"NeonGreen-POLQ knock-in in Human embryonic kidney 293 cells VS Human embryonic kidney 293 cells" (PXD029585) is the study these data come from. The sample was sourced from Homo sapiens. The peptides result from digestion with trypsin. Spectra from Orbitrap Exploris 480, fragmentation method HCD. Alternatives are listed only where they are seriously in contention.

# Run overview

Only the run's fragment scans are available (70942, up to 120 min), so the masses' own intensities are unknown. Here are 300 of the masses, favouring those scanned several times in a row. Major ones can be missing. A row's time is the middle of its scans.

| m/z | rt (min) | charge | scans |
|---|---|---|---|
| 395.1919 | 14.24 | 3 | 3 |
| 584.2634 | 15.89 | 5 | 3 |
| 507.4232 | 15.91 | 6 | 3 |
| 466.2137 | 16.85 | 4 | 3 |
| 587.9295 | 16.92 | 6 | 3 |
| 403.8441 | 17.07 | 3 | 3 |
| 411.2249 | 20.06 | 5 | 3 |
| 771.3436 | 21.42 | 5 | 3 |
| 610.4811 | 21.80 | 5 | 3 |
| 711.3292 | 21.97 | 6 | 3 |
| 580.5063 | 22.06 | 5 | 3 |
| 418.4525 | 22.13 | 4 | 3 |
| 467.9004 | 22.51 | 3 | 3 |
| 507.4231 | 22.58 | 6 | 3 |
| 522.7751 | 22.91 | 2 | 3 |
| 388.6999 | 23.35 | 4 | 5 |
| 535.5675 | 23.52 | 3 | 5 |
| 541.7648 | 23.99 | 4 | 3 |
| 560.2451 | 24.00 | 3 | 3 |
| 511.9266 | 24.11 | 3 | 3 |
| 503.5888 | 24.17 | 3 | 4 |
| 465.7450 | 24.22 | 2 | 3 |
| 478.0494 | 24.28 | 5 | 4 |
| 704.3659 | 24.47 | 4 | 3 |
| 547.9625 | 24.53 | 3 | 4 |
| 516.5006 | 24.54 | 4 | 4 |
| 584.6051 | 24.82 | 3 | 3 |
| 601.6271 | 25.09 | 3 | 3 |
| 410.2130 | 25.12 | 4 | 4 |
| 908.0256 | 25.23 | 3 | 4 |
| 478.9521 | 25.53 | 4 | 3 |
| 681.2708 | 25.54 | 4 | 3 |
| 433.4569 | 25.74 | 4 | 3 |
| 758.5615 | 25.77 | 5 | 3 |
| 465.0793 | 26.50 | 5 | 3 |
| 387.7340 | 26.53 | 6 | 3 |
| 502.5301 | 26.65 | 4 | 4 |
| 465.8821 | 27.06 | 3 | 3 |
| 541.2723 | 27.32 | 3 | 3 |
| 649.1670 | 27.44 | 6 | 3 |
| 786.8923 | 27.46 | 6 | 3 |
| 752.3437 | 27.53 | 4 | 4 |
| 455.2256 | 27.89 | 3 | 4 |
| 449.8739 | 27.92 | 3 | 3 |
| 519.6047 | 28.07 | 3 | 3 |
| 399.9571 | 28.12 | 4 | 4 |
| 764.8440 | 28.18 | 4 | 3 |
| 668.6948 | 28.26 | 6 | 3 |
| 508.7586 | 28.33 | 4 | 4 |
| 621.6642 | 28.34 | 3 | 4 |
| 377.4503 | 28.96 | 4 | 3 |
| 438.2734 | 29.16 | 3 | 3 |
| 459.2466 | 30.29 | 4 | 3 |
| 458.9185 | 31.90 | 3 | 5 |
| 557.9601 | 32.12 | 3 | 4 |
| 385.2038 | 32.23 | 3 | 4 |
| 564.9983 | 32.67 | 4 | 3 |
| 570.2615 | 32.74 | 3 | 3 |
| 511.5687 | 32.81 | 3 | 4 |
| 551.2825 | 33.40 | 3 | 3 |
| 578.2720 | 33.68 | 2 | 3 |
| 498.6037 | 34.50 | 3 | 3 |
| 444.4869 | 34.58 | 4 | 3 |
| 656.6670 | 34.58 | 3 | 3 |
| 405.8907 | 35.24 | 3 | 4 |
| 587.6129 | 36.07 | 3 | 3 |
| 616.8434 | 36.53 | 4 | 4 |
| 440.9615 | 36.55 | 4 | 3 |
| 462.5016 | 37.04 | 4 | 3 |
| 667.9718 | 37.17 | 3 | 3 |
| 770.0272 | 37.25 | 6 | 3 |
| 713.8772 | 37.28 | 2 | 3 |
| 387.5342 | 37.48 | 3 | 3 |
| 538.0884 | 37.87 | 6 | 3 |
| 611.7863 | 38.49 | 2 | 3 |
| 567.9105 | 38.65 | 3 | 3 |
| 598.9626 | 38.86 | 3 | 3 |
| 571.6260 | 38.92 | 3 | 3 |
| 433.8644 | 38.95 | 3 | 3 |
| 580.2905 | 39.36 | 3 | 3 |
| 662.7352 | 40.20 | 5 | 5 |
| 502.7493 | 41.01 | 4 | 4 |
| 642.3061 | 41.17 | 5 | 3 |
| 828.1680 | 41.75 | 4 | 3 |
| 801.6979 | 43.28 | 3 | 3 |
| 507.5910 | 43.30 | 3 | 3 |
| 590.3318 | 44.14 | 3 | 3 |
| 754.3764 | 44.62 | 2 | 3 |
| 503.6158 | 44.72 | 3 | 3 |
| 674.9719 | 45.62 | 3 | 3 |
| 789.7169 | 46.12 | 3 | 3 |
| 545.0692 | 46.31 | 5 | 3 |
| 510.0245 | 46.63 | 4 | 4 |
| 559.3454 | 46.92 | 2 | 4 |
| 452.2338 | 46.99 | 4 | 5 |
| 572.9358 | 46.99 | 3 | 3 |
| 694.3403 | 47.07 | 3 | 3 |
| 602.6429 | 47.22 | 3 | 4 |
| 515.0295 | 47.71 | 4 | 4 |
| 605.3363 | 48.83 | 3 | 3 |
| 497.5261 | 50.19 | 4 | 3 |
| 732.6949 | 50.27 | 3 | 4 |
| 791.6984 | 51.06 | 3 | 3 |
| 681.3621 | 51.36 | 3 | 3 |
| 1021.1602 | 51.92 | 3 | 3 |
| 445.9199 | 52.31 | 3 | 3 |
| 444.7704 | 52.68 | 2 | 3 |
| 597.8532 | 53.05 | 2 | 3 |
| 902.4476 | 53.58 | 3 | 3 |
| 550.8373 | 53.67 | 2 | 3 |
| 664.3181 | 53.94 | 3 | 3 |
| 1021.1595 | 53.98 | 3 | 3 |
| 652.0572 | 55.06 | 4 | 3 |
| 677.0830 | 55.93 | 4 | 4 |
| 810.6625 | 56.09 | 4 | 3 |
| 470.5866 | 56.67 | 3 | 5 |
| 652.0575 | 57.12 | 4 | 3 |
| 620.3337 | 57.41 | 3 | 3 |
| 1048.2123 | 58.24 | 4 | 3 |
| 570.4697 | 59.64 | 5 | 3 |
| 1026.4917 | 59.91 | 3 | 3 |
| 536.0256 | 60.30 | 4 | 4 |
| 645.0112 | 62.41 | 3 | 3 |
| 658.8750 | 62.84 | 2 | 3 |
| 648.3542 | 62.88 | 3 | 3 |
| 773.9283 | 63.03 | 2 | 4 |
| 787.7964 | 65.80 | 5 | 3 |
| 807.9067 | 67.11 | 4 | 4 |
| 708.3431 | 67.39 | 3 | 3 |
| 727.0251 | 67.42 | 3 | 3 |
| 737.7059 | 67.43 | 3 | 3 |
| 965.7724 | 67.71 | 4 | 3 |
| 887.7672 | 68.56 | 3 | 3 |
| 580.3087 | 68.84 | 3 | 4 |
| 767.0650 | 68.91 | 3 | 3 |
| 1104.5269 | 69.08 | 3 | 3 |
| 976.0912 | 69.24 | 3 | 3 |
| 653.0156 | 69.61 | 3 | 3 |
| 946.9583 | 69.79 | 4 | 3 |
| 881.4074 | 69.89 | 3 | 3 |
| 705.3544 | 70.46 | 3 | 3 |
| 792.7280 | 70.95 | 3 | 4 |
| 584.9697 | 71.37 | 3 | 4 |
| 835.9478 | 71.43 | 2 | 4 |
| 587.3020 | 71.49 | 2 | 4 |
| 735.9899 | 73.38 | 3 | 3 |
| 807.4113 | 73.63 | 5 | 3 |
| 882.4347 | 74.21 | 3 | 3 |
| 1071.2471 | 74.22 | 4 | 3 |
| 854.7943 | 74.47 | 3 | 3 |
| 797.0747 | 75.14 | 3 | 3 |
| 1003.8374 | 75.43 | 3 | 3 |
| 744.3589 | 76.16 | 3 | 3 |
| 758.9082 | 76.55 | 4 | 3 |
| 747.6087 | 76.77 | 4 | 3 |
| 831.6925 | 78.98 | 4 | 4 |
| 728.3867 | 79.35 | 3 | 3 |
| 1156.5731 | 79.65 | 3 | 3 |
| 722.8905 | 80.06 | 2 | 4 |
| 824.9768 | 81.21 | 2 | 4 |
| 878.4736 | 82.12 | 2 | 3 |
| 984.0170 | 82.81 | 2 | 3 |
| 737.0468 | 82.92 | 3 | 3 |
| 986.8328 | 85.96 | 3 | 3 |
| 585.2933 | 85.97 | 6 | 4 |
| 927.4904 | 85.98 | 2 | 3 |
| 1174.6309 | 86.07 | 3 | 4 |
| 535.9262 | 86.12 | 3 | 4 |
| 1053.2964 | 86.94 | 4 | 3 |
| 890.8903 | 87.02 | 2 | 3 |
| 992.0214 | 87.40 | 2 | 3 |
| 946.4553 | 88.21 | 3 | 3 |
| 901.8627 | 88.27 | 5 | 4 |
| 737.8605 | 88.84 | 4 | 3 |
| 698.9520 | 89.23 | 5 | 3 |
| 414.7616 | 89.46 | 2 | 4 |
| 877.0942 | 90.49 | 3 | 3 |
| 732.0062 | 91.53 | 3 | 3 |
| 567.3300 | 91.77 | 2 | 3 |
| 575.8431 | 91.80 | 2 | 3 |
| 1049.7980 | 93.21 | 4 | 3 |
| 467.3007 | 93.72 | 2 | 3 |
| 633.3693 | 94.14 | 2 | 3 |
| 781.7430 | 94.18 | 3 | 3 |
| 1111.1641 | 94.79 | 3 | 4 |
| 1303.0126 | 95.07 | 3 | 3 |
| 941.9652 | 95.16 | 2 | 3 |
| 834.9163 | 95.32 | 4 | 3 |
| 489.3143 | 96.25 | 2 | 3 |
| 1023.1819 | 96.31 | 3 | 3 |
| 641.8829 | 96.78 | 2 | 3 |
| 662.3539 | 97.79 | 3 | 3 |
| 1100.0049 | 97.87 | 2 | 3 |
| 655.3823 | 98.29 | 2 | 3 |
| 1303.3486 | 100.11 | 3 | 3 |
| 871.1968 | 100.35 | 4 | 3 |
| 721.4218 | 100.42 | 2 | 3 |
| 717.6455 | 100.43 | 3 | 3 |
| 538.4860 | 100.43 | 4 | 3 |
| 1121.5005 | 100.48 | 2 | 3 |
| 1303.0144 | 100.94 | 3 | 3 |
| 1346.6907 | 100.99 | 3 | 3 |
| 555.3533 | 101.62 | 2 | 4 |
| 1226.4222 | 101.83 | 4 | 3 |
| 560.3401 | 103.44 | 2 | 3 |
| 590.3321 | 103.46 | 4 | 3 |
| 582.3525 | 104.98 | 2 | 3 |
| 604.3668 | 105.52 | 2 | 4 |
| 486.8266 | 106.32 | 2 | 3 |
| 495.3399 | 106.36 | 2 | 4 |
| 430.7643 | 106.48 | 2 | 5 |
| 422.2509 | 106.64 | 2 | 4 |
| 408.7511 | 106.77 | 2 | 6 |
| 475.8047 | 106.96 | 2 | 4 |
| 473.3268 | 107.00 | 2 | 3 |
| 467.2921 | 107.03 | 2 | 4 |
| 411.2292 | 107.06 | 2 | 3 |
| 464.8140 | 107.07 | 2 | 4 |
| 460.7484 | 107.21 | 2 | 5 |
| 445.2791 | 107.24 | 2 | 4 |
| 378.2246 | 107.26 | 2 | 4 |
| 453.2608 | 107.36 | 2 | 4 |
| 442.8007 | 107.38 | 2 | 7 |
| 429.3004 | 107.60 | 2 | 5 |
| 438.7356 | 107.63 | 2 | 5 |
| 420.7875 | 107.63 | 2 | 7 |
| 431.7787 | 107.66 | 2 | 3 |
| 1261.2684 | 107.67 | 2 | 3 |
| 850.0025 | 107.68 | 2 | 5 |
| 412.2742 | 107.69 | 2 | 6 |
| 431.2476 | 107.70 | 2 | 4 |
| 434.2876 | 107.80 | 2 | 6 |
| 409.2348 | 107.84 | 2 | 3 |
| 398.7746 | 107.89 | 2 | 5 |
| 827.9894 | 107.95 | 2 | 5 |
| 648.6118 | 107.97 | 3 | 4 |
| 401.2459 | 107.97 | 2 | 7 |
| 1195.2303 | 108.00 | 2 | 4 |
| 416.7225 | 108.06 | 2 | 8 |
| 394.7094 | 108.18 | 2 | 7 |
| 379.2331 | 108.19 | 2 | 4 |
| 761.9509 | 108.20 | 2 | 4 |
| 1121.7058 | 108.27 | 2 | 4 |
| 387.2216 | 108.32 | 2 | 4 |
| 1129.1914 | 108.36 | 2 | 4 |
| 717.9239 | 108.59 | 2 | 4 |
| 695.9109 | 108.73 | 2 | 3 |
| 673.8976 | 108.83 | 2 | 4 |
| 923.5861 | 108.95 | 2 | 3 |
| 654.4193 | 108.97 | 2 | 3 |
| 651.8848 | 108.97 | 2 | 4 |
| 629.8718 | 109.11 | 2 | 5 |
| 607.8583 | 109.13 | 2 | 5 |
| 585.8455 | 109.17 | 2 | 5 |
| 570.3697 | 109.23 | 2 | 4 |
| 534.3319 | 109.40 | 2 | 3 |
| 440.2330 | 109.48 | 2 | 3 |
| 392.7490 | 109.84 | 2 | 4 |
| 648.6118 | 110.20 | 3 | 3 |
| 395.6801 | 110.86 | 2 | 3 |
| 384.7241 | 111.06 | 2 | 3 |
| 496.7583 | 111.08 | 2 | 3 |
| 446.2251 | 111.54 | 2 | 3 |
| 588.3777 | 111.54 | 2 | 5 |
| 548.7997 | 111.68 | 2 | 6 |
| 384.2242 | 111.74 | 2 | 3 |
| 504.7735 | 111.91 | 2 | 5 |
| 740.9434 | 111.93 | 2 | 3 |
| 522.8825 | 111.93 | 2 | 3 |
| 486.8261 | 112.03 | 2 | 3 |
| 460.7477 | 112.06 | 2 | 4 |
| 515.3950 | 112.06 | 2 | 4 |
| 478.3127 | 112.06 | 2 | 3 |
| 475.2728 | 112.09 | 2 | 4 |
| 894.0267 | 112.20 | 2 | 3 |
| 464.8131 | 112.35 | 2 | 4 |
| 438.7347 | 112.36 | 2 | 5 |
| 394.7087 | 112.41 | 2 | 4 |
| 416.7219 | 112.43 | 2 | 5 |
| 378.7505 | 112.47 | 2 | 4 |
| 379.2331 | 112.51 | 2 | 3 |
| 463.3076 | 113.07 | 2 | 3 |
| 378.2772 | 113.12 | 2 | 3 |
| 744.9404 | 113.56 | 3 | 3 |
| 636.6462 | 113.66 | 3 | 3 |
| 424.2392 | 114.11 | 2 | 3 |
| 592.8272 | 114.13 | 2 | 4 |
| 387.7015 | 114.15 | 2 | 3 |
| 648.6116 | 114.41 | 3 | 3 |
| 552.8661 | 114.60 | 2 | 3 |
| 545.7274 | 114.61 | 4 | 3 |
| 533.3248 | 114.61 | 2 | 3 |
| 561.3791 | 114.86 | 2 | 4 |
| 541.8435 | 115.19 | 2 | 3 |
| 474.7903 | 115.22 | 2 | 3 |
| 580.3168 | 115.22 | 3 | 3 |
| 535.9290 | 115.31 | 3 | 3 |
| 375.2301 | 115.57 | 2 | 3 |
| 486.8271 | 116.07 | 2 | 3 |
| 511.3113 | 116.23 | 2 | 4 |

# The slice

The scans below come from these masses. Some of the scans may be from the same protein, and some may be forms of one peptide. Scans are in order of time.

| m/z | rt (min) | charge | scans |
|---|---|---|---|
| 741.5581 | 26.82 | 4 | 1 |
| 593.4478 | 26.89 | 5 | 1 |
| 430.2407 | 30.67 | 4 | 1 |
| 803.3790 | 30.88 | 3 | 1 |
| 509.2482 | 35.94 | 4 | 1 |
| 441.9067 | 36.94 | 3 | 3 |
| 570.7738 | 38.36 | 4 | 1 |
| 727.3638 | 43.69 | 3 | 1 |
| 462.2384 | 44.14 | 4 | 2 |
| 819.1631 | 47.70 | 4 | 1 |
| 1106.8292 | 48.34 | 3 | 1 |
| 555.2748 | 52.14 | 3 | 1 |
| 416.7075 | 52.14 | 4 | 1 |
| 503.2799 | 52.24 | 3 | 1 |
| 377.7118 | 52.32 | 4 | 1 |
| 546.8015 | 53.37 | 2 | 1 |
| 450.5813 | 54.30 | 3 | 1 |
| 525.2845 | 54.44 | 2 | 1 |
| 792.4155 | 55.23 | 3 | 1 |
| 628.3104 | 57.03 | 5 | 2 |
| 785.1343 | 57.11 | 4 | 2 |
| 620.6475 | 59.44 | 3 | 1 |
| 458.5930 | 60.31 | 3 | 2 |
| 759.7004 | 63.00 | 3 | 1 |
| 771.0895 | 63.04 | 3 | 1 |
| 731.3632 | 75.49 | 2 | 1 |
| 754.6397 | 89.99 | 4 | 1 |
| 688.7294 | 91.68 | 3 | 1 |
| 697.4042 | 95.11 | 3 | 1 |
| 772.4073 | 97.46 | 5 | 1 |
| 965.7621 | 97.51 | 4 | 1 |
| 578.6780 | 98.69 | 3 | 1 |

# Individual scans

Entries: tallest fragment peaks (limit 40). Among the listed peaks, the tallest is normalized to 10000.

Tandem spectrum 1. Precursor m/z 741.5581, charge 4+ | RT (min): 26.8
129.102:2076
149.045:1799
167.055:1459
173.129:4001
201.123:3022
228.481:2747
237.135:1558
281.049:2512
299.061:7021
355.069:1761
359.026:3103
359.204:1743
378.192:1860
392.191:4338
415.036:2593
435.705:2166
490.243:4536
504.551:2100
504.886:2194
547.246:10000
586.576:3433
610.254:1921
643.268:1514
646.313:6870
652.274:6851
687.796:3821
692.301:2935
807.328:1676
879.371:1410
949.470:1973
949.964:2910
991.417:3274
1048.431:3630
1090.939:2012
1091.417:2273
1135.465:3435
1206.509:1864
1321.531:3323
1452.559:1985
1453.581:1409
Ions assigned: 359.20: y3 +PSR, 490.24: y4 +M, 692.30: y6 +SD, 807.33: y7 +D, 991.42: y9 +PS, 1048.43: y10 +G, 1135.47: y11 +S, 1206.51: y12 +A, 1321.53: y13 +D, 1452.56: y14 +M, 547.25: b5, 646.31: b6 +V, 392.19: b7++ +H, 435.71: b8++ +S, 652.27: b13++, 687.80: b14++ +A, 504.55: b15+++ +H, 586.58: b17+++ +MD, 610.25: b18+++ +A, 643.27: b13-H2O++, 237.14: int VH, 504.89: b15+++ iso1
Sequence: TRSSDVHSSGSSDAHMDASGPSDSDMPSR (0.99)
From: U2 snRNP-associated SURP motif-containing protein (U2SURP, O15042)

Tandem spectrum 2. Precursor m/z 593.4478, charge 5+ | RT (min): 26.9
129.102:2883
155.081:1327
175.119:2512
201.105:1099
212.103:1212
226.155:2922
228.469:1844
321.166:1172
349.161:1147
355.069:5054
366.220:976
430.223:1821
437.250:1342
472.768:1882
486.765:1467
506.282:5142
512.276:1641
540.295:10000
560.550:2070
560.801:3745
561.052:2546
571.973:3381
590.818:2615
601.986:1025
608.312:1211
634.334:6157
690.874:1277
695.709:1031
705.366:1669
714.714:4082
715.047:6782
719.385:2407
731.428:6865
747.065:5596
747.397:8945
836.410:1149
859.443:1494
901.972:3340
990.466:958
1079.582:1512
Ions assigned: 175.12: y1 +R
Sequence: TRSSDVHSSGSSDAHMDASGPSDSDMPSR (0.60)
From: U2 snRNP-associated SURP motif-containing protein (U2SURP, O15042), if the peptide is right
Probably co-isolated: MPGGPKPGGGPGLSTPGGHPKPPHR [z=4] - 506.28: y4, 731.43: y6, 836.41: b10, 1079.58: y10

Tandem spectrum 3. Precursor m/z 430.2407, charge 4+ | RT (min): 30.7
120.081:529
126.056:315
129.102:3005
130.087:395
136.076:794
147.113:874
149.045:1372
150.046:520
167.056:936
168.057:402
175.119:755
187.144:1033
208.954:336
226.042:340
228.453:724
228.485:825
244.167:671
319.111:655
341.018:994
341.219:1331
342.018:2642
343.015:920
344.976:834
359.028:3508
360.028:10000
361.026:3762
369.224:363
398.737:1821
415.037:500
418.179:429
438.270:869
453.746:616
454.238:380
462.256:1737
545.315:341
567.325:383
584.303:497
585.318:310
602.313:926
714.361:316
Ions assigned: 147.11: y1 +K, 244.17: y2 +P, 341.22: y3 +P, 438.27: y4 +P, 462.26: b8++, 584.30: b10++ +PM[Oxidation], 129.10: y1-H2O, 130.09: y1-NH3, 453.75: b8-NH3++
Sequence: ERLKNPNAPM[Oxidation]LPPPK (0.90)
From: U2 snRNP-associated SURP motif-containing protein (U2SURP, O15042)

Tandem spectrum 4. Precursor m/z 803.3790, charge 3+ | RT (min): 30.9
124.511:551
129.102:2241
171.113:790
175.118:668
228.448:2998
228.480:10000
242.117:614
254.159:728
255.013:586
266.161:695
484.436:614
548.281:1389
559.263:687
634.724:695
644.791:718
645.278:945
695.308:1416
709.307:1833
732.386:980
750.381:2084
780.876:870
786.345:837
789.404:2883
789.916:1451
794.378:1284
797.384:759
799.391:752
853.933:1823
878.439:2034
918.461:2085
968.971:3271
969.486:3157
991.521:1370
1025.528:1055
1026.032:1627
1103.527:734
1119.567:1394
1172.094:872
Ions assigned: 175.12: y1 +R, 548.28: y4 +PEF, 750.38: y6 +TT, 878.44: y7 +Q, 991.52: y8 +L, 266.16: b2 +HK, 559.26: b9++, 644.79: b11++ +GN, 709.31: b12++ +E, 1103.53: y9-NH3, 695.31: y12-NH3++, 797.38: precursor-H2O+++
Sequence: HKVNEHEQDGNELQTTPEFR (0.90)
From: Protein CUSTOS (CUSTOS, Q96C57)

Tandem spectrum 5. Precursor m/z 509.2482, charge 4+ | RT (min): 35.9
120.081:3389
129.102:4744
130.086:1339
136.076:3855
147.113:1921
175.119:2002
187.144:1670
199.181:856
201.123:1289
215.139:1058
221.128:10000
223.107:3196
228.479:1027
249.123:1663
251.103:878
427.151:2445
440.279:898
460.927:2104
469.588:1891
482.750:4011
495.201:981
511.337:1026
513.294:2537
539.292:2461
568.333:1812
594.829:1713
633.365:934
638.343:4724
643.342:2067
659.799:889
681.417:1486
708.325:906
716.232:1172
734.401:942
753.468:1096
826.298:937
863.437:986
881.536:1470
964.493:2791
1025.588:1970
Ions assigned: 147.11: y1 +K, 734.40: y6, 964.49: y8 +TE, 482.75: y8++, 539.29: y9++ +I, 129.10: y1-H2O, 130.09: y1-NH3, 495.20: b5-H2O, 826.30: b8-H2O
Sequence: QPCPSESDIITEEDKSKK (0.90)
From: PC4 and SFRS1-interacting protein (PSIP1, O75475)
Probably co-isolated: TFSYGSSLIQHRK [z=3] - 249.12: b2, 568.33: y4, 681.42: y5, 881.54: y7, 1025.59: y9

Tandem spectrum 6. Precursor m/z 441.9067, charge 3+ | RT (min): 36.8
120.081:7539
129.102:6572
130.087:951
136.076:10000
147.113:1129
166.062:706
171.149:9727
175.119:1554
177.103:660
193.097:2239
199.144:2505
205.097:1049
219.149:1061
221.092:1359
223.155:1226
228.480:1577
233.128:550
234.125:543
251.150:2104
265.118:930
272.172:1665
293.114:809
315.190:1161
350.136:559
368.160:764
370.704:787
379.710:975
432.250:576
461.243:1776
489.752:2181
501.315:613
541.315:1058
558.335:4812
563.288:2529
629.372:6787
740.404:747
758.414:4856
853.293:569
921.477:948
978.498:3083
Ions assigned: 175.12: y1 +R, 272.17: y2 +P, 501.32: y4 +TK, 558.34: y5 +G, 629.37: y6 +A, 315.19: y6++, 758.41: y7 +E, 379.71: y7++, 921.48: y8 +Y, 461.24: y8++, 978.50: y9 +G, 489.75: y9++, 563.29: y10++ +F, 199.14: b2 +VV, 740.40: y7-H2O, 370.70: y7-H2O++, 171.15: a2, 177.10: int FG-CO, 193.10: int GY-CO, 205.10: int FG, 221.09: int GY, 265.12: int YE-CO, 293.11: int YE, 350.14: int GYE, 368.16: int FGY, 120.08: Imm-F, 136.08: Imm-Y
Sequence: VVFGYEAGTKPR (0.99)
From: Complex I assembly factor TMEM126B, mitochondrial (TMEM126B, Q8IUX1)

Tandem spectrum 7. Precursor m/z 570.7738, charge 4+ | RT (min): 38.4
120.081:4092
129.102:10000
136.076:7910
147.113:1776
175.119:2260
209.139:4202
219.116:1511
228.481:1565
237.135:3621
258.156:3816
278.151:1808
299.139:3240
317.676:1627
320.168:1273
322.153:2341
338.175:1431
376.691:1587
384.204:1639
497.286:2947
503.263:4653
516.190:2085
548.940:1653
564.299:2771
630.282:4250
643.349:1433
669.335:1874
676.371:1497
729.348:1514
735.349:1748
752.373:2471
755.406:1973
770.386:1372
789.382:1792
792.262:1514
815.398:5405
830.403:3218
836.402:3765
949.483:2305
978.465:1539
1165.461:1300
Ions assigned: 147.11: y1 +K, 735.35: y6, 836.40: y7 +T, 949.48: y8 +I, 789.38: y14++, 503.26: b4, 129.10: y1-H2O, 219.12: a2
Sequence: M[Oxidation]VKQPCPSESDIITEEDKSK (0.90)
From: PC4 and SFRS1-interacting protein (PSIP1, O75475)
Probably co-isolated: HLSPYATLTVGDSSHK [z=3] - 630.28: y6, 669.34: b6, 729.35: y7, 770.39: b7, 830.40: y8

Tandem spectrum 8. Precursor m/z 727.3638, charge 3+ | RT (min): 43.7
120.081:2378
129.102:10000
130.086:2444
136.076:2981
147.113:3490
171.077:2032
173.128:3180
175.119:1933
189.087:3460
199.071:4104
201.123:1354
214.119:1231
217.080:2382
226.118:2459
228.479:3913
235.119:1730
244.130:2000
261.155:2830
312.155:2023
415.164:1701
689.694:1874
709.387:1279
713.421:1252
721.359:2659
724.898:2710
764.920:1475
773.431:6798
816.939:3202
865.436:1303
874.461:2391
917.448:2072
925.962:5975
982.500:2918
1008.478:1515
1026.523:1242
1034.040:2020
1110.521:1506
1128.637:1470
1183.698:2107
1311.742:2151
Ions assigned: 147.11: y1 +K, 261.16: y2 +N, 713.42: y6, 1183.70: y10, 1311.74: y11 +Q, 724.90: y12++ +H, 773.43: y13++ +P, 816.94: y14++ +S, 874.46: y15++ +D, 925.96: y16++ +C, 982.50: y17++ +L, 217.08: b2 +ES, 129.10: y1-H2O, 130.09: y1-NH3, 244.13: y2-NH3, 764.92: y13-NH3++, 865.44: y15-H2O++, 917.45: y16-NH3++, 199.07: b2-H2O, 312.16: b3-H2O, 415.16: b4-H2O, 1008.48: b18-H2O++, 189.09: a2, 721.36: precursor-H2O+++, 173.13: int SL-CO, 201.12: int SL, 235.12: int PH
Sequence: ESLCDSPHQNLSRPLLENK (0.99)
From: U2 snRNP-associated SURP motif-containing protein (U2SURP, O15042)

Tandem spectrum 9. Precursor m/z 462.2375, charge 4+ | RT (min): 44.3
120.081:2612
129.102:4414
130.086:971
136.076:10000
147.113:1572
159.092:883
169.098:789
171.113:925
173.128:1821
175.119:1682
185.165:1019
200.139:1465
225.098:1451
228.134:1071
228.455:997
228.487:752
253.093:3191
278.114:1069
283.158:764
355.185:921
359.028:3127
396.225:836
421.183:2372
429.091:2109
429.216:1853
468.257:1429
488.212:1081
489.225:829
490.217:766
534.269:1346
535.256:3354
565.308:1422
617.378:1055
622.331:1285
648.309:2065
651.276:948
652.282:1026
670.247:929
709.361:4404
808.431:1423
Ions assigned: 147.11: y1 +K, 468.26: y4 +PSH, 565.31: y5 +P, 283.16: y5++, 622.33: y6 +G, 709.36: y7 +S, 355.19: y7++, 808.43: y8 +V, 253.09: b2 +DH, 421.18: b4 +PA, 534.27: b5 +L, 648.31: b6 +N, 129.10: y1-H2O, 130.09: y1-NH3, 225.10: a2, 169.10: int PA, 200.14: int LN-CO, 228.13: int LN, 278.11: int NY, 396.23: int PALN, 136.08: Imm-Y
Sequence: DHPALNYNIVSGPPSHK (0.99)
From: Serine palmitoyltransferase 1 (SPTLC1, O15269)

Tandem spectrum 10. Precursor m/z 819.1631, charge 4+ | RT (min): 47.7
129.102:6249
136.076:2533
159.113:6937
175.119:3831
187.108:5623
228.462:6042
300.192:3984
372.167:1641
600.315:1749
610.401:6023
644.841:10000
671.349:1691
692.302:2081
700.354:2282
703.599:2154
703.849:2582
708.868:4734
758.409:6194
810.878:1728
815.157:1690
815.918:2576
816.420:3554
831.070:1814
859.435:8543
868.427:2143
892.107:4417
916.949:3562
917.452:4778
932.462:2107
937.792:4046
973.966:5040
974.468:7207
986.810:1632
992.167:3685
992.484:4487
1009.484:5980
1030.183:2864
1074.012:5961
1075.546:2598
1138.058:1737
Ions assigned: 175.12: y1 +R, 644.84: y12++, 708.87: y13++ +Q, 758.41: y14++ +V, 815.92: y15++ +D, 859.44: y16++ +S, 916.95: y17++ +D, 973.97: y18++ +N, 1009.48: y19++ +A, 1074.01: y20++ +E, 1138.06: y21++ +K, 868.43: y24+++ +LSQ, 892.11: y25+++ +A, 937.79: y26+++ +H, 992.17: y27+++ +Y, 187.11: b2 +SV, 300.19: b3 +I, 600.32: b5 +YH, 671.35: b6 +A, 700.35: y13-NH3++, 159.11: a2, 372.17: int YHA, 136.08: Imm-Y, 816.42: y15++ iso1, 917.45: y17++ iso1, 974.47: y18++ iso1
Sequence: SVIYHALSQKEANDSDVQPSGAQRAEAFVR (0.99)
From: Ribonuclease P protein subunit p29 (POP4, O95707)

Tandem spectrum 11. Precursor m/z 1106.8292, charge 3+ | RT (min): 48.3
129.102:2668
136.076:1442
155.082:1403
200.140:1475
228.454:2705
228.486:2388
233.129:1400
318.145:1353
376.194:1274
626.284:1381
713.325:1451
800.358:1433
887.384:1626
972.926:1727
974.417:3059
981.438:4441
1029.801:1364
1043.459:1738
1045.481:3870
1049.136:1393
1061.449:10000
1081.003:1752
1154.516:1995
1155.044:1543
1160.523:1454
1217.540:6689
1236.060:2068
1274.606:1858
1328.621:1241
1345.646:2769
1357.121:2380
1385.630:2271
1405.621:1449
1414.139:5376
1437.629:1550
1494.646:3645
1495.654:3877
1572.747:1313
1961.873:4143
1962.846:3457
Ions assigned: 376.19: y4, 626.28: y6 +SY, 713.33: y7 +S, 800.36: y8 +S, 887.38: y9 +S, 974.42: y10 +S, 1061.45: y11 +S, 1160.52: y12 +V, 1217.54: y13 +G, 1437.63: y15 +GY, 1494.65: y16 +G, 1961.87: y20, 981.44: y20++, 1045.48: y21++ +K, 1081.00: y22++ +A, 1154.52: y23++ +F, 1236.06: y24++ +Y, 1328.62: y26++ +GQ, 1357.12: y27++ +G, 1385.63: y28++ +G, 1414.14: y29++ +G, 1495.65: y30++ +Y, 1029.80: y31+++ +P, 972.93: y20-NH3++, 1405.62: y29-NH3++, 155.08: int GP, 200.14: int AK, 318.15: int GPY, 136.08: Imm-Y
Sequence: SSGPYGGGGQYFAKPQNQGGYGVSSSSSSYGSGR (0.99)
From: Heterogeneous nuclear ribonucleoprotein A1-like 2 (HNRNPA1L2, Q32P51)

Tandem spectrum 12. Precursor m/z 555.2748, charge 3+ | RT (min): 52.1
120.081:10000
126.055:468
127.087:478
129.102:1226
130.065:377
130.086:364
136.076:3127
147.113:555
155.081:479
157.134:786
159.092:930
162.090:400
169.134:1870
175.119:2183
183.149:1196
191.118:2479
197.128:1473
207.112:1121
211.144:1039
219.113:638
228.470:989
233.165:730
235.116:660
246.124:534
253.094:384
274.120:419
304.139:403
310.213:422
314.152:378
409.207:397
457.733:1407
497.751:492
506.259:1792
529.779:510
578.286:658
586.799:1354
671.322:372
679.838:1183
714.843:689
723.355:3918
Ions assigned: 175.12: y1 +R, 529.78: y8++, 586.80: y9++ +N, 679.84: y10++ +W, 723.36: y11++ +S, 219.11: b2 +AF, 578.29: y9-NH3++, 671.32: y10-NH3++, 714.84: y11-NH3++, 191.12: a2, 246.12: int SW-CO, 274.12: int SW, 120.08: Imm-F, 159.09: Imm-W
Sequence: AFSWNSNFLEHRR (0.90)
From: Zinc finger protein 497 (ZNF497, Q6ZNH5)

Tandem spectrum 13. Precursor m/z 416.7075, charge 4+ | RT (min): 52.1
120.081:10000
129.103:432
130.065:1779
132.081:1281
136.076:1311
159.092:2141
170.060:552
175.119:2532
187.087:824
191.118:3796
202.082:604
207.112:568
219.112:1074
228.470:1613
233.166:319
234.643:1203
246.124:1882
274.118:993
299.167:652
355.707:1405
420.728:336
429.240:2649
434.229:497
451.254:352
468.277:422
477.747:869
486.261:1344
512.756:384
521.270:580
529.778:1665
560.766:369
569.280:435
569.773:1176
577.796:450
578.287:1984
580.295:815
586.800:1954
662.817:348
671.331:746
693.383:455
The same neutral mass as scan 12, in a different charge state and at about the same time. Shared peaks include scan 12's b2, y1, y8++ and y9++.
Ions assigned: 175.12: y1 +R, 468.28: y3 +HR, 234.64: y3++, 299.17: y4++ +E, 355.71: y5++ +L, 429.24: y6++ +F, 486.26: y7++ +N, 529.78: y8++ +S, 586.80: y9++ +N, 219.11: b2 +AF, 451.25: y3-NH3, 580.30: y4-NH3, 693.38: y5-NH3, 420.73: y6-NH3++, 477.75: y7-NH3++, 521.27: y8-NH3++, 577.80: y9-H2O++, 578.29: y9-NH3++, 671.33: y10-NH3++, 191.12: a2, 202.08: int NS, 246.12: int SW-CO, 274.12: int SW, 120.08: Imm-F, 159.09: Imm-W
Sequence: AFSWNSNFLEHRR (0.99)
From: Zinc finger protein 497 (ZNF497, Q6ZNH5)

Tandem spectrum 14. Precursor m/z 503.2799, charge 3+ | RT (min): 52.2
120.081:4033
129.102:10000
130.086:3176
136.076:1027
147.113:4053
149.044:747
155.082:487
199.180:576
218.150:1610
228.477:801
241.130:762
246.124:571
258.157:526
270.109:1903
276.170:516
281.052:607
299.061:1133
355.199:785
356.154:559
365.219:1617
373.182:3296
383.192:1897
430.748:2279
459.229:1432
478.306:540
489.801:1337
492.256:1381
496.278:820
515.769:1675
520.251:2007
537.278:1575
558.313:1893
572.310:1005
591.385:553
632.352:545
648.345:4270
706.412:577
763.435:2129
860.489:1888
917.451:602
Ions assigned: 147.11: y1 +K, 218.15: y2 +A, 365.22: y3 +F, 478.31: y4 +I, 591.39: y5 +L, 706.41: y6 +D, 763.44: y7 +G, 860.49: y8 +P, 430.75: y8++, 258.16: b2 +TR, 373.18: b3 +D, 520.25: b4 +F, 648.35: b5 +K, 917.45: b8 +PGD, 459.23: b8++, 515.77: b9++ +L, 572.31: b10++ +I, 129.10: y1-H2O, 130.09: y1-NH3, 241.13: b2-NH3, 356.15: b3-NH3, 492.26: a4, 155.08: int PG, 270.11: int PGD, 276.17: int FK, 383.19: int PGDL, 496.28: int PGDLI, 120.08: Imm-F
Sequence: TRDFKPGDLIFAK (0.99)
From: PC4 and SFRS1-interacting protein (PSIP1, O75475)

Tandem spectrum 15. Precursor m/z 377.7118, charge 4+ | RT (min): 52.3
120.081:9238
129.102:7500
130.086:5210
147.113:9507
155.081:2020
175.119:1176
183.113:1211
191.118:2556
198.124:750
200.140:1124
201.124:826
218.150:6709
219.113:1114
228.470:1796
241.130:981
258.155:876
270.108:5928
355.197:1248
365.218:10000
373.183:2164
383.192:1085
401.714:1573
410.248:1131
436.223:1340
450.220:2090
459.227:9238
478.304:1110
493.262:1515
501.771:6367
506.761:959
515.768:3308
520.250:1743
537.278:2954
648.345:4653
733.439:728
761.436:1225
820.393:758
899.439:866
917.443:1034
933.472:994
Same neutral mass as scan 14, at another charge and at about the same time. Shared peaks include that scan's b5, b8, b8++, b9++, y1, y2, y3 and y4.
Ions assigned: 147.11: y1 +K, 218.15: y2 +A, 365.22: y3 +F, 183.11: y3++, 478.30: y4 +I, 258.16: b2 +TR, 373.18: b3 +D, 520.25: b4 +F, 648.35: b5 +K, 401.71: b7++ +PG, 917.44: b8 +D, 459.23: b8++, 515.77: b9++ +L, 129.10: y1-H2O, 130.09: y1-NH3, 200.14: y2-H2O, 201.12: y2-NH3, 241.13: b2-NH3, 899.44: b8-H2O, 450.22: b8-H2O++, 506.76: b9-H2O++, 155.08: int PG, 191.12: int FA-CO, 219.11: int FA, 270.11: int PGD, 383.19: int PGDL, 120.08: Imm-F
Sequence: TRDFKPGDLIFAK (0.99)
From: PC4 and SFRS1-interacting protein (PSIP1, O75475)

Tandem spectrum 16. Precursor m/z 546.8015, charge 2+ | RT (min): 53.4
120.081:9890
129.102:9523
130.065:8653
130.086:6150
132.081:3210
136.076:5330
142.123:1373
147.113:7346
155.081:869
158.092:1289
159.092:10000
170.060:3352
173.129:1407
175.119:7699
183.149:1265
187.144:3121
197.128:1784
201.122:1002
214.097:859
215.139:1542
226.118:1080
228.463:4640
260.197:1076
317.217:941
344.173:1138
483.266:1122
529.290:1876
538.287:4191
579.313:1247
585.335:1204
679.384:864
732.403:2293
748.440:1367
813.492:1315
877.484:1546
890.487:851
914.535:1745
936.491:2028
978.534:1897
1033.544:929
Ions assigned: 175.12: y1 +R, 936.49: y7, 585.34: b5, 732.40: b6 +F, 158.09: y1-NH3, 344.17: y2-NH3, 538.29: precursor-NH3++, 120.08: Imm-F, 159.09: Imm-W
Sequence: RSELVFWR (0.80)
From: Tubulin epsilon and delta complex protein 1 (TEDC1, Q86SX3), if the peptide is right

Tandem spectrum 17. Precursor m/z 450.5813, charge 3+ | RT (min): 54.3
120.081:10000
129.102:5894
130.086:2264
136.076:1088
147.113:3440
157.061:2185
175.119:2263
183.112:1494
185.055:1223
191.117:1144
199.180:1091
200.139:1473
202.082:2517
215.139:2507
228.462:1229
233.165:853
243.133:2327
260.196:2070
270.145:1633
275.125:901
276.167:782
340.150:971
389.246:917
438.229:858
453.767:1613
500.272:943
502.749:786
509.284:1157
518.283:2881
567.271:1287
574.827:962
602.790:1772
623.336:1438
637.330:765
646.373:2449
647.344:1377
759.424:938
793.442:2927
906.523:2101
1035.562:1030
Ions assigned: 147.11: y1 +K, 260.20: y2 +L, 389.25: y3 +E, 518.28: y4 +E, 646.37: y5 +K, 793.44: y6 +F, 906.52: y7 +L, 453.77: y7++, 1035.56: y8 +E, 574.83: y9++ +L, 202.08: b2 +SN, 129.10: y1-H2O, 130.09: y1-NH3, 500.27: y4-H2O, 509.28: y8-H2O++, 623.34: y10-NH3++, 185.06: b2-NH3, 215.14: int LE-CO, 243.13: int LE, 120.08: Imm-F
Sequence: SNLELFKEELK (0.99)
From: U2 snRNP-associated SURP motif-containing protein (U2SURP, O15042)

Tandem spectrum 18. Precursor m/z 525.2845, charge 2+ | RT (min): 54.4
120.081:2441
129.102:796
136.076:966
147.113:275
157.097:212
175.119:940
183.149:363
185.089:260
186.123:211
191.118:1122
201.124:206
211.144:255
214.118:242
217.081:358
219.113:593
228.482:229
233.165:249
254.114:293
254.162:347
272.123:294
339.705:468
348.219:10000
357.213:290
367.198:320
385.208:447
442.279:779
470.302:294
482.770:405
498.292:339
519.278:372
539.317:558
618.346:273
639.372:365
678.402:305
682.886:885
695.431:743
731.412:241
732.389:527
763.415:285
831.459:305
Ions assigned: 147.11: y1 +K, 519.28: y5, 618.35: y6 +V, 732.39: y7 +N, 831.46: y8 +V, 219.11: b2 +AF, 129.10: y1-H2O, 191.12: a2, 272.12: int VGD, 120.08: Imm-F
Sequence: AFVNVGDLSK (0.99)
From: Zinc finger and BTB domain-containing protein 17 (ZBTB17, Q13105)
Probably co-isolated: LPSSLLGPDPRPGLR [z=3] - 175.12: y1, 211.14: b2, 385.21: b4, 442.28: y4, 498.29: b5, 695.43: y6

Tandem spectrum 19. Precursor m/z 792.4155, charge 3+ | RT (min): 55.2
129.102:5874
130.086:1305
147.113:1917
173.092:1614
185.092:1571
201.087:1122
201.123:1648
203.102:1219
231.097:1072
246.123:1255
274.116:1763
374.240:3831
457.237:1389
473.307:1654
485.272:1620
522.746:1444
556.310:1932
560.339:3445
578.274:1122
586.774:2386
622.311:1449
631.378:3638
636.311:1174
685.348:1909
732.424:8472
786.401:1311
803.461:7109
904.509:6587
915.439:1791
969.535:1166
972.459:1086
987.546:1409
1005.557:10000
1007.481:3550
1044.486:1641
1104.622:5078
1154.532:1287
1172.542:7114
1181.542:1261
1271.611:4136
Ions assigned: 147.11: y1 +K, 374.24: y3 +NL, 473.31: y4 +V, 560.34: y5 +S, 631.38: y6 +A, 732.42: y7 +T, 803.46: y8 +A, 904.51: y9 +T, 1005.56: y10 +T, 1104.62: y11 +V, 201.09: b2 +AE, 457.24: b4 +KQ, 556.31: b5 +V, 685.35: b6 +E, 786.40: b7 +T, 915.44: b8 +E, 1044.49: b9 +E, 522.75: b9++, 1172.54: b11 +AG, 586.77: b11++, 1271.61: b12 +V, 636.31: b12++, 129.10: y1-H2O, 130.09: y1-NH3, 987.55: y10-H2O, 1154.53: b11-H2O, 173.09: a2, 185.09: int TT-H2O, 201.12: int VT, 203.10: int TT, 231.10: int ET, 485.27: int EKQV
Sequence: AEKQVETEEAGVVTTATASVNLK (0.99)
From: PC4 and SFRS1-interacting protein (PSIP1, O75475)

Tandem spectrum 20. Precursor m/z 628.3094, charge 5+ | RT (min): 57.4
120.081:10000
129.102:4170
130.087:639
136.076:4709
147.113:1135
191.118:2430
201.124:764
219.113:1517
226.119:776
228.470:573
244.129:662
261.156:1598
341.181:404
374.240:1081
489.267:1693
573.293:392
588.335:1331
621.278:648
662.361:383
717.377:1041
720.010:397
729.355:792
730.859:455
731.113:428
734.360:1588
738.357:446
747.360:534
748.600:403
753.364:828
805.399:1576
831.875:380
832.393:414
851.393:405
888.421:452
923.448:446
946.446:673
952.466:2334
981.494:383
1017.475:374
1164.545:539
Ions assigned: 147.11: y1 +K, 261.16: y2 +N, 374.24: y3 +L, 489.27: y4 +D, 588.34: y5 +V, 717.38: y6 +E, 981.49: y8 +TY, 923.45: y16++, 729.36: y19+++ +PDK, 219.11: b2 +FA, 952.47: b7, 1164.55: b9 +PD, 753.36: b19+++, 129.10: y1-H2O, 130.09: y1-NH3, 244.13: y2-NH3, 191.12: a2, 341.18: int PDK, 621.28: int YRWD, 120.08: Imm-F, 136.08: Imm-Y
Sequence: FAIYRWDPDKAGDKPHMQTYEVDLNK (0.90)
From: Succinate dehydrogenase [ubiquinone] iron-sulfur subunit, mitochondrial (SDHB, P21912)

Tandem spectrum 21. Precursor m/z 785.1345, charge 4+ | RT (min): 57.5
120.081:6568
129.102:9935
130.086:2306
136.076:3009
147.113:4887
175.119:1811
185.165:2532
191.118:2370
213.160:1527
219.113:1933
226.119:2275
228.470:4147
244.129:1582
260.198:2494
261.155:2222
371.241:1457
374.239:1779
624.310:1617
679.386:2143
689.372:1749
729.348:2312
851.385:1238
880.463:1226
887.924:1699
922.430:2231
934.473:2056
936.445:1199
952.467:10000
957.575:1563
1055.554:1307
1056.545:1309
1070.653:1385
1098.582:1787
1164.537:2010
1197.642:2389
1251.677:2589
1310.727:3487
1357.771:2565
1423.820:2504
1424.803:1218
Same neutral mass as scan 20, at another charge and at about the same time. Recurring here: that scan's b2, b7, b9, y1, y2, y3 and y19+++.
Ions assigned: 147.11: y1 +K, 261.16: y2 +N, 374.24: y3 +L, 887.92: y15++, 729.35: y19+++, 219.11: b2 +FA, 952.47: b7, 1164.54: b9 +PD, 129.10: y1-H2O, 130.09: y1-NH3, 244.13: y2-NH3, 191.12: a2, 120.08: Imm-F, 136.08: Imm-Y
Sequence: FAIYRWDPDKAGDKPHMQTYEVDLNK (0.90)
From: Succinate dehydrogenase [ubiquinone] iron-sulfur subunit, mitochondrial (SDHB, P21912)

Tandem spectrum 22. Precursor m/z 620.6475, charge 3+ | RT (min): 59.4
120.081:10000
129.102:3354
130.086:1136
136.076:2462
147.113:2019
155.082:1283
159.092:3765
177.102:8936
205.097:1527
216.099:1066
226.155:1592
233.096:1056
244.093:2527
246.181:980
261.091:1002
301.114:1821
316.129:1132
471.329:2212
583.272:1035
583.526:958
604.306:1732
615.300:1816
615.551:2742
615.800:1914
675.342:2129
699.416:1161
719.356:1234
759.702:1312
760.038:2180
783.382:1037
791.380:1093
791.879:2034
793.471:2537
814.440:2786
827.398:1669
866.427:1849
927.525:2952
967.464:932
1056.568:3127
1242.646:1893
Ions assigned: 147.11: y1 +K, 246.18: y2 +V, 471.33: y4 +PK, 699.42: y6 +NN, 814.44: y7 +D, 927.53: y8 +I, 1056.57: y9 +E, 1242.65: y10 +W, 205.10: b2 +GF, 129.10: y1-H2O, 130.09: y1-NH3, 177.10: a2, 216.10: int NE-CO, 226.16: int PK, 244.09: int NE, 301.11: int NEG, 316.13: int WE, 120.08: Imm-F, 159.09: Imm-W
Sequence: GFNEGLWEIDNNPKVK (0.99)
From: PC4 and SFRS1-interacting protein (PSIP1, O75475)

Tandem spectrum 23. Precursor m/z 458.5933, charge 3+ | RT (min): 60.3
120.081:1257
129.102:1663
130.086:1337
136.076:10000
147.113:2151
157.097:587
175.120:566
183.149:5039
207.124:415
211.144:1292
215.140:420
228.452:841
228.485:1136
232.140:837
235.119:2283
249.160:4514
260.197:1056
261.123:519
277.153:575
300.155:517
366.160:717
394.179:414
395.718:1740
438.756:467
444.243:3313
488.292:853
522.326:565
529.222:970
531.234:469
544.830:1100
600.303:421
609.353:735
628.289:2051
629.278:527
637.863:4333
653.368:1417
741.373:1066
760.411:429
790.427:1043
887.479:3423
Ions assigned: 147.11: y1 +K, 260.20: y2 +I, 522.33: y4 +YV, 653.37: y5 +M, 790.43: y6 +H, 395.72: y6++, 887.48: y7 +P, 444.24: y7++, 277.15: b2 +IY, 129.10: y1-H2O, 130.09: y1-NH3, 249.16: a2, 183.15: int PL-CO, 207.12: int PH-CO, 211.14: int PL, 235.12: int PH, 261.12: int YP, 366.16: int PHM, 394.18: int MYV, 529.22: int PHMY, 531.23: int HMYV, 628.29: int PHMYV, 741.37: int PHMYVI, 136.08: Imm-Y
Sequence: IYPLPHMYVIK (0.99)
From: Succinate dehydrogenase [ubiquinone] iron-sulfur subunit, mitochondrial (SDHB, P21912)

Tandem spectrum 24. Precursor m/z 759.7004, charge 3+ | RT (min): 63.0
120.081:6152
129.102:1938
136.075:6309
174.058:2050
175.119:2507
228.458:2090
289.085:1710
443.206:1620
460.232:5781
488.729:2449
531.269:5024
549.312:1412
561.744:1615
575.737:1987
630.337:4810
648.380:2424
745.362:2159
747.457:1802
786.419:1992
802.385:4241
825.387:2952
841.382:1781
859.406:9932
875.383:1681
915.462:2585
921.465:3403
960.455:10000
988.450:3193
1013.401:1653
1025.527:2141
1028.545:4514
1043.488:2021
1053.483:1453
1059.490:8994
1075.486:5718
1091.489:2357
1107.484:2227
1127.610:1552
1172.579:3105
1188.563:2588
Ions assigned: 175.12: y1 +R, 786.42: y6, 915.46: y7 +E, 1028.55: y8 +L, 1127.61: y9 +V, 921.47: y15++, 174.06: b1 +[Acetyl]-M, 289.09: b2 +D, 1013.40: b8, 575.74: b9++ +H, 120.08: Imm-F
Sequence: [Acetyl]-MDFPQHSQHVLEQLNQQR (0.99)
From: Zinc finger and BTB domain-containing protein 17 (ZBTB17, Q13105)

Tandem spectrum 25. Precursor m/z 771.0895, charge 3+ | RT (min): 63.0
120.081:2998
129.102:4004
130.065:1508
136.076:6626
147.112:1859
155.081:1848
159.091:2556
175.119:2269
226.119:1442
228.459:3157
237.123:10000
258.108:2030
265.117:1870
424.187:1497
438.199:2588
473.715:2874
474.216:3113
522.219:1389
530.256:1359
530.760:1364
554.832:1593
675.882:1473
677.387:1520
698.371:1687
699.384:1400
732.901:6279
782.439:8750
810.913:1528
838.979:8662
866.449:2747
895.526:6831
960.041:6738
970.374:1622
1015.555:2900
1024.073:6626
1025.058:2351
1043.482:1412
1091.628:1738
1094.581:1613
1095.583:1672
Ions assigned: 175.12: y1 +R, 554.83: y10++, 675.88: y12++ +QN, 732.90: y13++ +N, 782.44: y14++ +V, 838.98: y15++ +L, 895.53: y16++ +L, 960.04: y17++ +E, 1024.07: y18++ +Q, 265.12: b2 +TY, 522.22: b4 +QE, 1091.63: y10-NH3, 1015.56: y18-NH3++, 237.12: a2, 226.12: int QP, 258.11: int QE, 136.08: Imm-Y
Sequence: TYQELLVNQNPIAQPLASRR (0.90)
From: H/ACA ribonucleoprotein complex subunit 2 (NHP2, Q9NX24)

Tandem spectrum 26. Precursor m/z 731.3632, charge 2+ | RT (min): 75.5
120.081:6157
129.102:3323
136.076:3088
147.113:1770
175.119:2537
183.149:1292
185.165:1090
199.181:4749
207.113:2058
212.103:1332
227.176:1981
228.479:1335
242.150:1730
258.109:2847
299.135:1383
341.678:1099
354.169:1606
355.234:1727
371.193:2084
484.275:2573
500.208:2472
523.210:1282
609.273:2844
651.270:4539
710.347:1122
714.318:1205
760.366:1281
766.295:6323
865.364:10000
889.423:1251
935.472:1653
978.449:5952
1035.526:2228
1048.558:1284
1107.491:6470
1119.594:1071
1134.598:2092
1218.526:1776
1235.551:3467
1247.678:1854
Ions assigned: 175.12: y1 +R, 523.21: y4 +CMN, 651.27: y5 +Q, 766.30: y6 +D, 865.36: y7 +V, 978.45: y8 +I, 1107.49: y9 +E, 1235.55: y10 +Q, 227.18: b2 +LL, 355.23: b3 +Q, 484.28: b4 +E, 1218.53: y10-NH3, 609.27: y10-H2O++, 199.18: a2, 242.15: int LQ, 258.11: int QE, 371.19: int LQE
Sequence: LLQEIVDQCMNR (0.99)
From: Serine palmitoyltransferase 1 (SPTLC1, O15269)

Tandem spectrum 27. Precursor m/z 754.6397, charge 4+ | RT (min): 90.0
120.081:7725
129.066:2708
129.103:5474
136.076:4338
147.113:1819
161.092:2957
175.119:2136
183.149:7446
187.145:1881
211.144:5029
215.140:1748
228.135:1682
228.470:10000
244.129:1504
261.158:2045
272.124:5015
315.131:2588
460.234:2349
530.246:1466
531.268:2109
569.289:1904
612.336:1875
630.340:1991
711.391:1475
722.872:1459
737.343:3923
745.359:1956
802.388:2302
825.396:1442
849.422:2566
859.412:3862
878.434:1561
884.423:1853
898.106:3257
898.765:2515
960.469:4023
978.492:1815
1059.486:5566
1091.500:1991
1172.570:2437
Ions assigned: 147.11: y1 +K, 261.16: y2 +N, 737.34: y6, 884.42: y7 +F, 978.49: y17++, 898.11: y23+++, 211.14: b2 +LP, 711.39: b19+++, 129.10: y1-H2O, 244.13: y2-NH3, 183.15: a2, 120.08: Imm-F, 136.08: Imm-Y
Sequence: LPIFFFGTHETAFLGPKDIFPYSENK (0.90)
From: PC4 and SFRS1-interacting protein (PSIP1, O75475)

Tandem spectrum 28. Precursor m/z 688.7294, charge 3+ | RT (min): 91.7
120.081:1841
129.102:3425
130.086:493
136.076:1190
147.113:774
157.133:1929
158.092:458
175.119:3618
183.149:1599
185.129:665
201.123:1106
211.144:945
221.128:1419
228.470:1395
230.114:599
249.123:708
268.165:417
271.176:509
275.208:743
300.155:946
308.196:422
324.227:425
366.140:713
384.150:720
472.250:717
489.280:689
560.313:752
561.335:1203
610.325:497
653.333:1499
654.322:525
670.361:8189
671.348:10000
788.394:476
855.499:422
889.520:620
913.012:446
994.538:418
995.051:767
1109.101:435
Ions assigned: 147.11: y1 +K, 561.34: y5, 788.39: b7, 129.10: y1-H2O, 130.09: y1-NH3, 120.08: Imm-F, 136.08: Imm-Y
Sequence: SDKTLQDIVYKLVPGLFK (0.60)
From: Polycomb complex protein BMI-1 (BMI1, P35226) (or a close relative), if the peptide is right

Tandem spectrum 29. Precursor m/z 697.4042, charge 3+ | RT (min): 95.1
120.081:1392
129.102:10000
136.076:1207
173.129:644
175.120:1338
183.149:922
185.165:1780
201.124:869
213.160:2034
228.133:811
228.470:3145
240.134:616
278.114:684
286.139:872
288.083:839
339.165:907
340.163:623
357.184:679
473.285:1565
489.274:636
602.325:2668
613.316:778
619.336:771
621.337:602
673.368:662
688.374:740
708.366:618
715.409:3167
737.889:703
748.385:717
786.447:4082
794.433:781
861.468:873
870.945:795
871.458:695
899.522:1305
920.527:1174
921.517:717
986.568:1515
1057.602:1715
Ions assigned: 175.12: y1 +R, 473.29: y4 +VQA, 602.33: y5 +E, 715.41: y6 +L, 786.45: y7 +A, 899.52: y8 +L, 986.57: y9 +S, 1057.60: y10 +A, 213.16: b2 +VL, 920.53: b10, 357.18: y3-NH3, 185.17: a2, 173.13: int LS-CO, 201.12: int LS, 228.13: int VQ, 340.16: int PAGN
Sequence: VLSPLPAGNALASLALEVQAR (0.99)
From: Tubulin epsilon and delta complex protein 1 (TEDC1, Q86SX3)

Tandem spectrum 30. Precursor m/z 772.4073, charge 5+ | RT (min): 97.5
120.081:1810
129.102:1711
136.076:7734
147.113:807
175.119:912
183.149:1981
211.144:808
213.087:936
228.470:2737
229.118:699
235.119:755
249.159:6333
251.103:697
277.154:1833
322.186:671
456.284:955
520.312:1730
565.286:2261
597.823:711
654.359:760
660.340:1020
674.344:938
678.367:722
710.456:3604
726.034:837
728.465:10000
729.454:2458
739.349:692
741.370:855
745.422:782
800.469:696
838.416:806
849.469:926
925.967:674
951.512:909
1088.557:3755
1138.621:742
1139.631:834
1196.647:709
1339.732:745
Ions assigned: 147.11: y1 +K, 520.31: y4 +PYL, 849.47: y7 +SIE, 1339.73: y11, 925.97: y15++, 1088.56: y18++ +PDL, 726.03: y18+++, 277.15: b2 +IY, 129.10: y1-H2O, 249.16: a2, 183.15: int PL-CO, 211.14: int PL, 213.09: int PD, 229.12: int DL, 235.12: int PH, 456.28: int VIKD, 741.37: int PHMYVI, 120.08: Imm-F, 136.08: Imm-Y
Sequence: IYPLPHMYVIKDLVPDLSNFYAQYKSIEPYLK (0.90)
From: Succinate dehydrogenase [ubiquinone] iron-sulfur subunit, mitochondrial (SDHB, P21912)

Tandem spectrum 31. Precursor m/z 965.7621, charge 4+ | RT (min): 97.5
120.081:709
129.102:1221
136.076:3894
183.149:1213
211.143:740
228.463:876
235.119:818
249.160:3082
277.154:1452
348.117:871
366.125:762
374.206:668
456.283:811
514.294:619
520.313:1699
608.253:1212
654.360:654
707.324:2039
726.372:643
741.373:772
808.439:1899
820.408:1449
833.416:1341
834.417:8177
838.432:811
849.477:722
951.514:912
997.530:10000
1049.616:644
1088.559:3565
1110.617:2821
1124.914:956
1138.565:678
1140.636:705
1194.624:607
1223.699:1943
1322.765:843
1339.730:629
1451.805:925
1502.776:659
Ions assigned: 520.31: y4, 849.48: y7 +SIE, 1140.64: y9 +YK, 1339.73: y11 +AQ, 1502.78: y12 +Y, 1088.56: y18++, 1194.62: y20++ +LV, 277.15: b2 +IY, 374.21: b3 +P, 129.10: y1-H2O, 834.42: b7-H2O, 249.16: a2, 183.15: int PL-CO, 211.14: int PL, 235.12: int PH, 456.28: int VIKD, 741.37: int PHMYVI, 120.08: Imm-F, 136.08: Imm-Y
Sequence: IYPLPHMYVIKDLVPDLSNFYAQYKSIEPYLK with an M+2 precursor (0.90)
From: Succinate dehydrogenase [ubiquinone] iron-sulfur subunit, mitochondrial (SDHB, P21912)

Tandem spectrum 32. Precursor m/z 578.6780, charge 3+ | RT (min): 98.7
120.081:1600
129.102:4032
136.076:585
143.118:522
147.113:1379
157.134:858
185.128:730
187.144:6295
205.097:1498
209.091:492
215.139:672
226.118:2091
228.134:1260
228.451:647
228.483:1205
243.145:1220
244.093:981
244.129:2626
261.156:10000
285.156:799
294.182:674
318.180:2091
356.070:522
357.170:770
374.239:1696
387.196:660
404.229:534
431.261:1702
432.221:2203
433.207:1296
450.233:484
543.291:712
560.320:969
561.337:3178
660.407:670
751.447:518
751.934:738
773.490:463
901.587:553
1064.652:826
Ions assigned: 147.11: y1 +K, 294.18: y2 +F, 561.34: y5 +PGL, 660.41: y6 +V, 773.49: y7 +L, 901.59: y8 +K, 1064.65: y9 +Y, 215.14: b2 +TL, 129.10: y1-H2O, 751.45: y13-H2O++, 751.93: y13-NH3++, 187.14: a2, 318.18: int GLF, 120.08: Imm-F, 136.08: Imm-Y
Sequence: TLQDIVYKLVPGLFK (0.99)
From: Polycomb complex protein BMI-1 (BMI1, P35226) (or a close relative)

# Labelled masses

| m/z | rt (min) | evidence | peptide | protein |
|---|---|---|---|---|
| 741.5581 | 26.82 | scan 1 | TRSSDVHSSGSSDAHMDASGPSDSDMPSR | U2SURP |
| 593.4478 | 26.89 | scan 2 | TRSSDVHSSGSSDAHMDASGPSDSDMPSR (uncertain) | U2SURP, if the peptide is right |
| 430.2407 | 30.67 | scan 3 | ERLKNPNAPM[Oxidation]LPPPK | U2SURP |
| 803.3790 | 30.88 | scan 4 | HKVNEHEQDGNELQTTPEFR | CUSTOS |
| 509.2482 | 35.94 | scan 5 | QPCPSESDIITEEDKSKK | PSIP1 |
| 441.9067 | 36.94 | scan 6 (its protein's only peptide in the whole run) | VVFGYEAGTKPR | TMEM126B (rests on one peptide) |
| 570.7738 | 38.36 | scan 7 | M[Oxidation]VKQPCPSESDIITEEDKSK | PSIP1 |
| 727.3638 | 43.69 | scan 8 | ESLCDSPHQNLSRPLLENK | U2SURP |
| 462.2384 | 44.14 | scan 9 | DHPALNYNIVSGPPSHK | SPTLC1 |
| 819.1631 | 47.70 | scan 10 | SVIYHALSQKEANDSDVQPSGAQRAEAFVR | POP4 |
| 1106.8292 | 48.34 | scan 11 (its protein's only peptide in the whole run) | SSGPYGGGGQYFAKPQNQGGYGVSSSSSSYGSGR | HNRNPA1L2 (rests on one peptide) |
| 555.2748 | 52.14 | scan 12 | AFSWNSNFLEHRR | ZNF497 |
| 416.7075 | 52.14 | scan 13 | AFSWNSNFLEHRR | ZNF497 |
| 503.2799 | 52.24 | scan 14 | TRDFKPGDLIFAK | PSIP1 |
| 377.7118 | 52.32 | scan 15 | TRDFKPGDLIFAK | PSIP1 |
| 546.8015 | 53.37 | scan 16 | RSELVFWR (uncertain) | TEDC1, if the peptide is right |
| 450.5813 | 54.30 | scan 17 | SNLELFKEELK | U2SURP |
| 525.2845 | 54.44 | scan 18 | AFVNVGDLSK | ZBTB17 |
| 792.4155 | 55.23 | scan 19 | AEKQVETEEAGVVTTATASVNLK | PSIP1 |
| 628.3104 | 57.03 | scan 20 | FAIYRWDPDKAGDKPHMQTYEVDLNK | SDHB |
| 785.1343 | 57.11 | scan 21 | FAIYRWDPDKAGDKPHMQTYEVDLNK | SDHB |
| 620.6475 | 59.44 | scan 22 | GFNEGLWEIDNNPKVK | PSIP1 |
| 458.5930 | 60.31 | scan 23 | IYPLPHMYVIK | SDHB |
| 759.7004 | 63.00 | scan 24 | [Acetyl]-MDFPQHSQHVLEQLNQQR | ZBTB17 |
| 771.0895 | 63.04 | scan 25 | TYQELLVNQNPIAQPLASRR | NHP2 |
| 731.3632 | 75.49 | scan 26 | LLQEIVDQCMNR | SPTLC1 |
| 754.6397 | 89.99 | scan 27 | LPIFFFGTHETAFLGPKDIFPYSENK | PSIP1 |
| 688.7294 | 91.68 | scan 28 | SDKTLQDIVYKLVPGLFK (uncertain) | BMI1 (or a close relative), if the peptide is right |
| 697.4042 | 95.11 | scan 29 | VLSPLPAGNALASLALEVQAR | TEDC1 |
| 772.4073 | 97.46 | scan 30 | IYPLPHMYVIKDLVPDLSNFYAQYKSIEPYLK | SDHB |
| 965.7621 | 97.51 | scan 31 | IYPLPHMYVIKDLVPDLSNFYAQYKSIEPYLK with an M+2 precursor | SDHB |
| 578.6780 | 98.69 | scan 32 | TLQDIVYKLVPGLFK | BMI1 (or a close relative) |

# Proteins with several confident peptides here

- Scans 1, 3, 8 and 17: 4 peptides of U2 snRNP-associated SURP motif-containing protein (U2SURP, O15042). These scans cover residues 16-44, 62-80, 202-212 and 389-403 of its 1029 residues. Scan 2 may belong here too.
- Scans 5, 7, 14, 15, 19, 22 and 27: 6 peptides of PC4 and SFRS1-interacting protein (PSIP1, O75475). These scans cover residues 2-14, 40-65, 76-91, 153-175 and 199-219 of its 530 residues.
- Scans 9 and 26: 2 peptides of Serine palmitoyltransferase 1 (SPTLC1, O15269). These scans cover residues 76-92 and 411-422 of its 473 residues.
- Scans 18 and 24: 2 peptides of Zinc finger and BTB domain-containing protein 17 (ZBTB17, Q13105). These scans cover residues 1-18 and 594-603 of its 803 residues.
- Scans 20, 21, 23, 30 and 31: 3 peptides of Succinate dehydrogenase [ubiquinone] iron-sulfur subunit, mitochondrial (SDHB, P21912). These scans cover residues 42-67 and 127-158 of its 280 residues.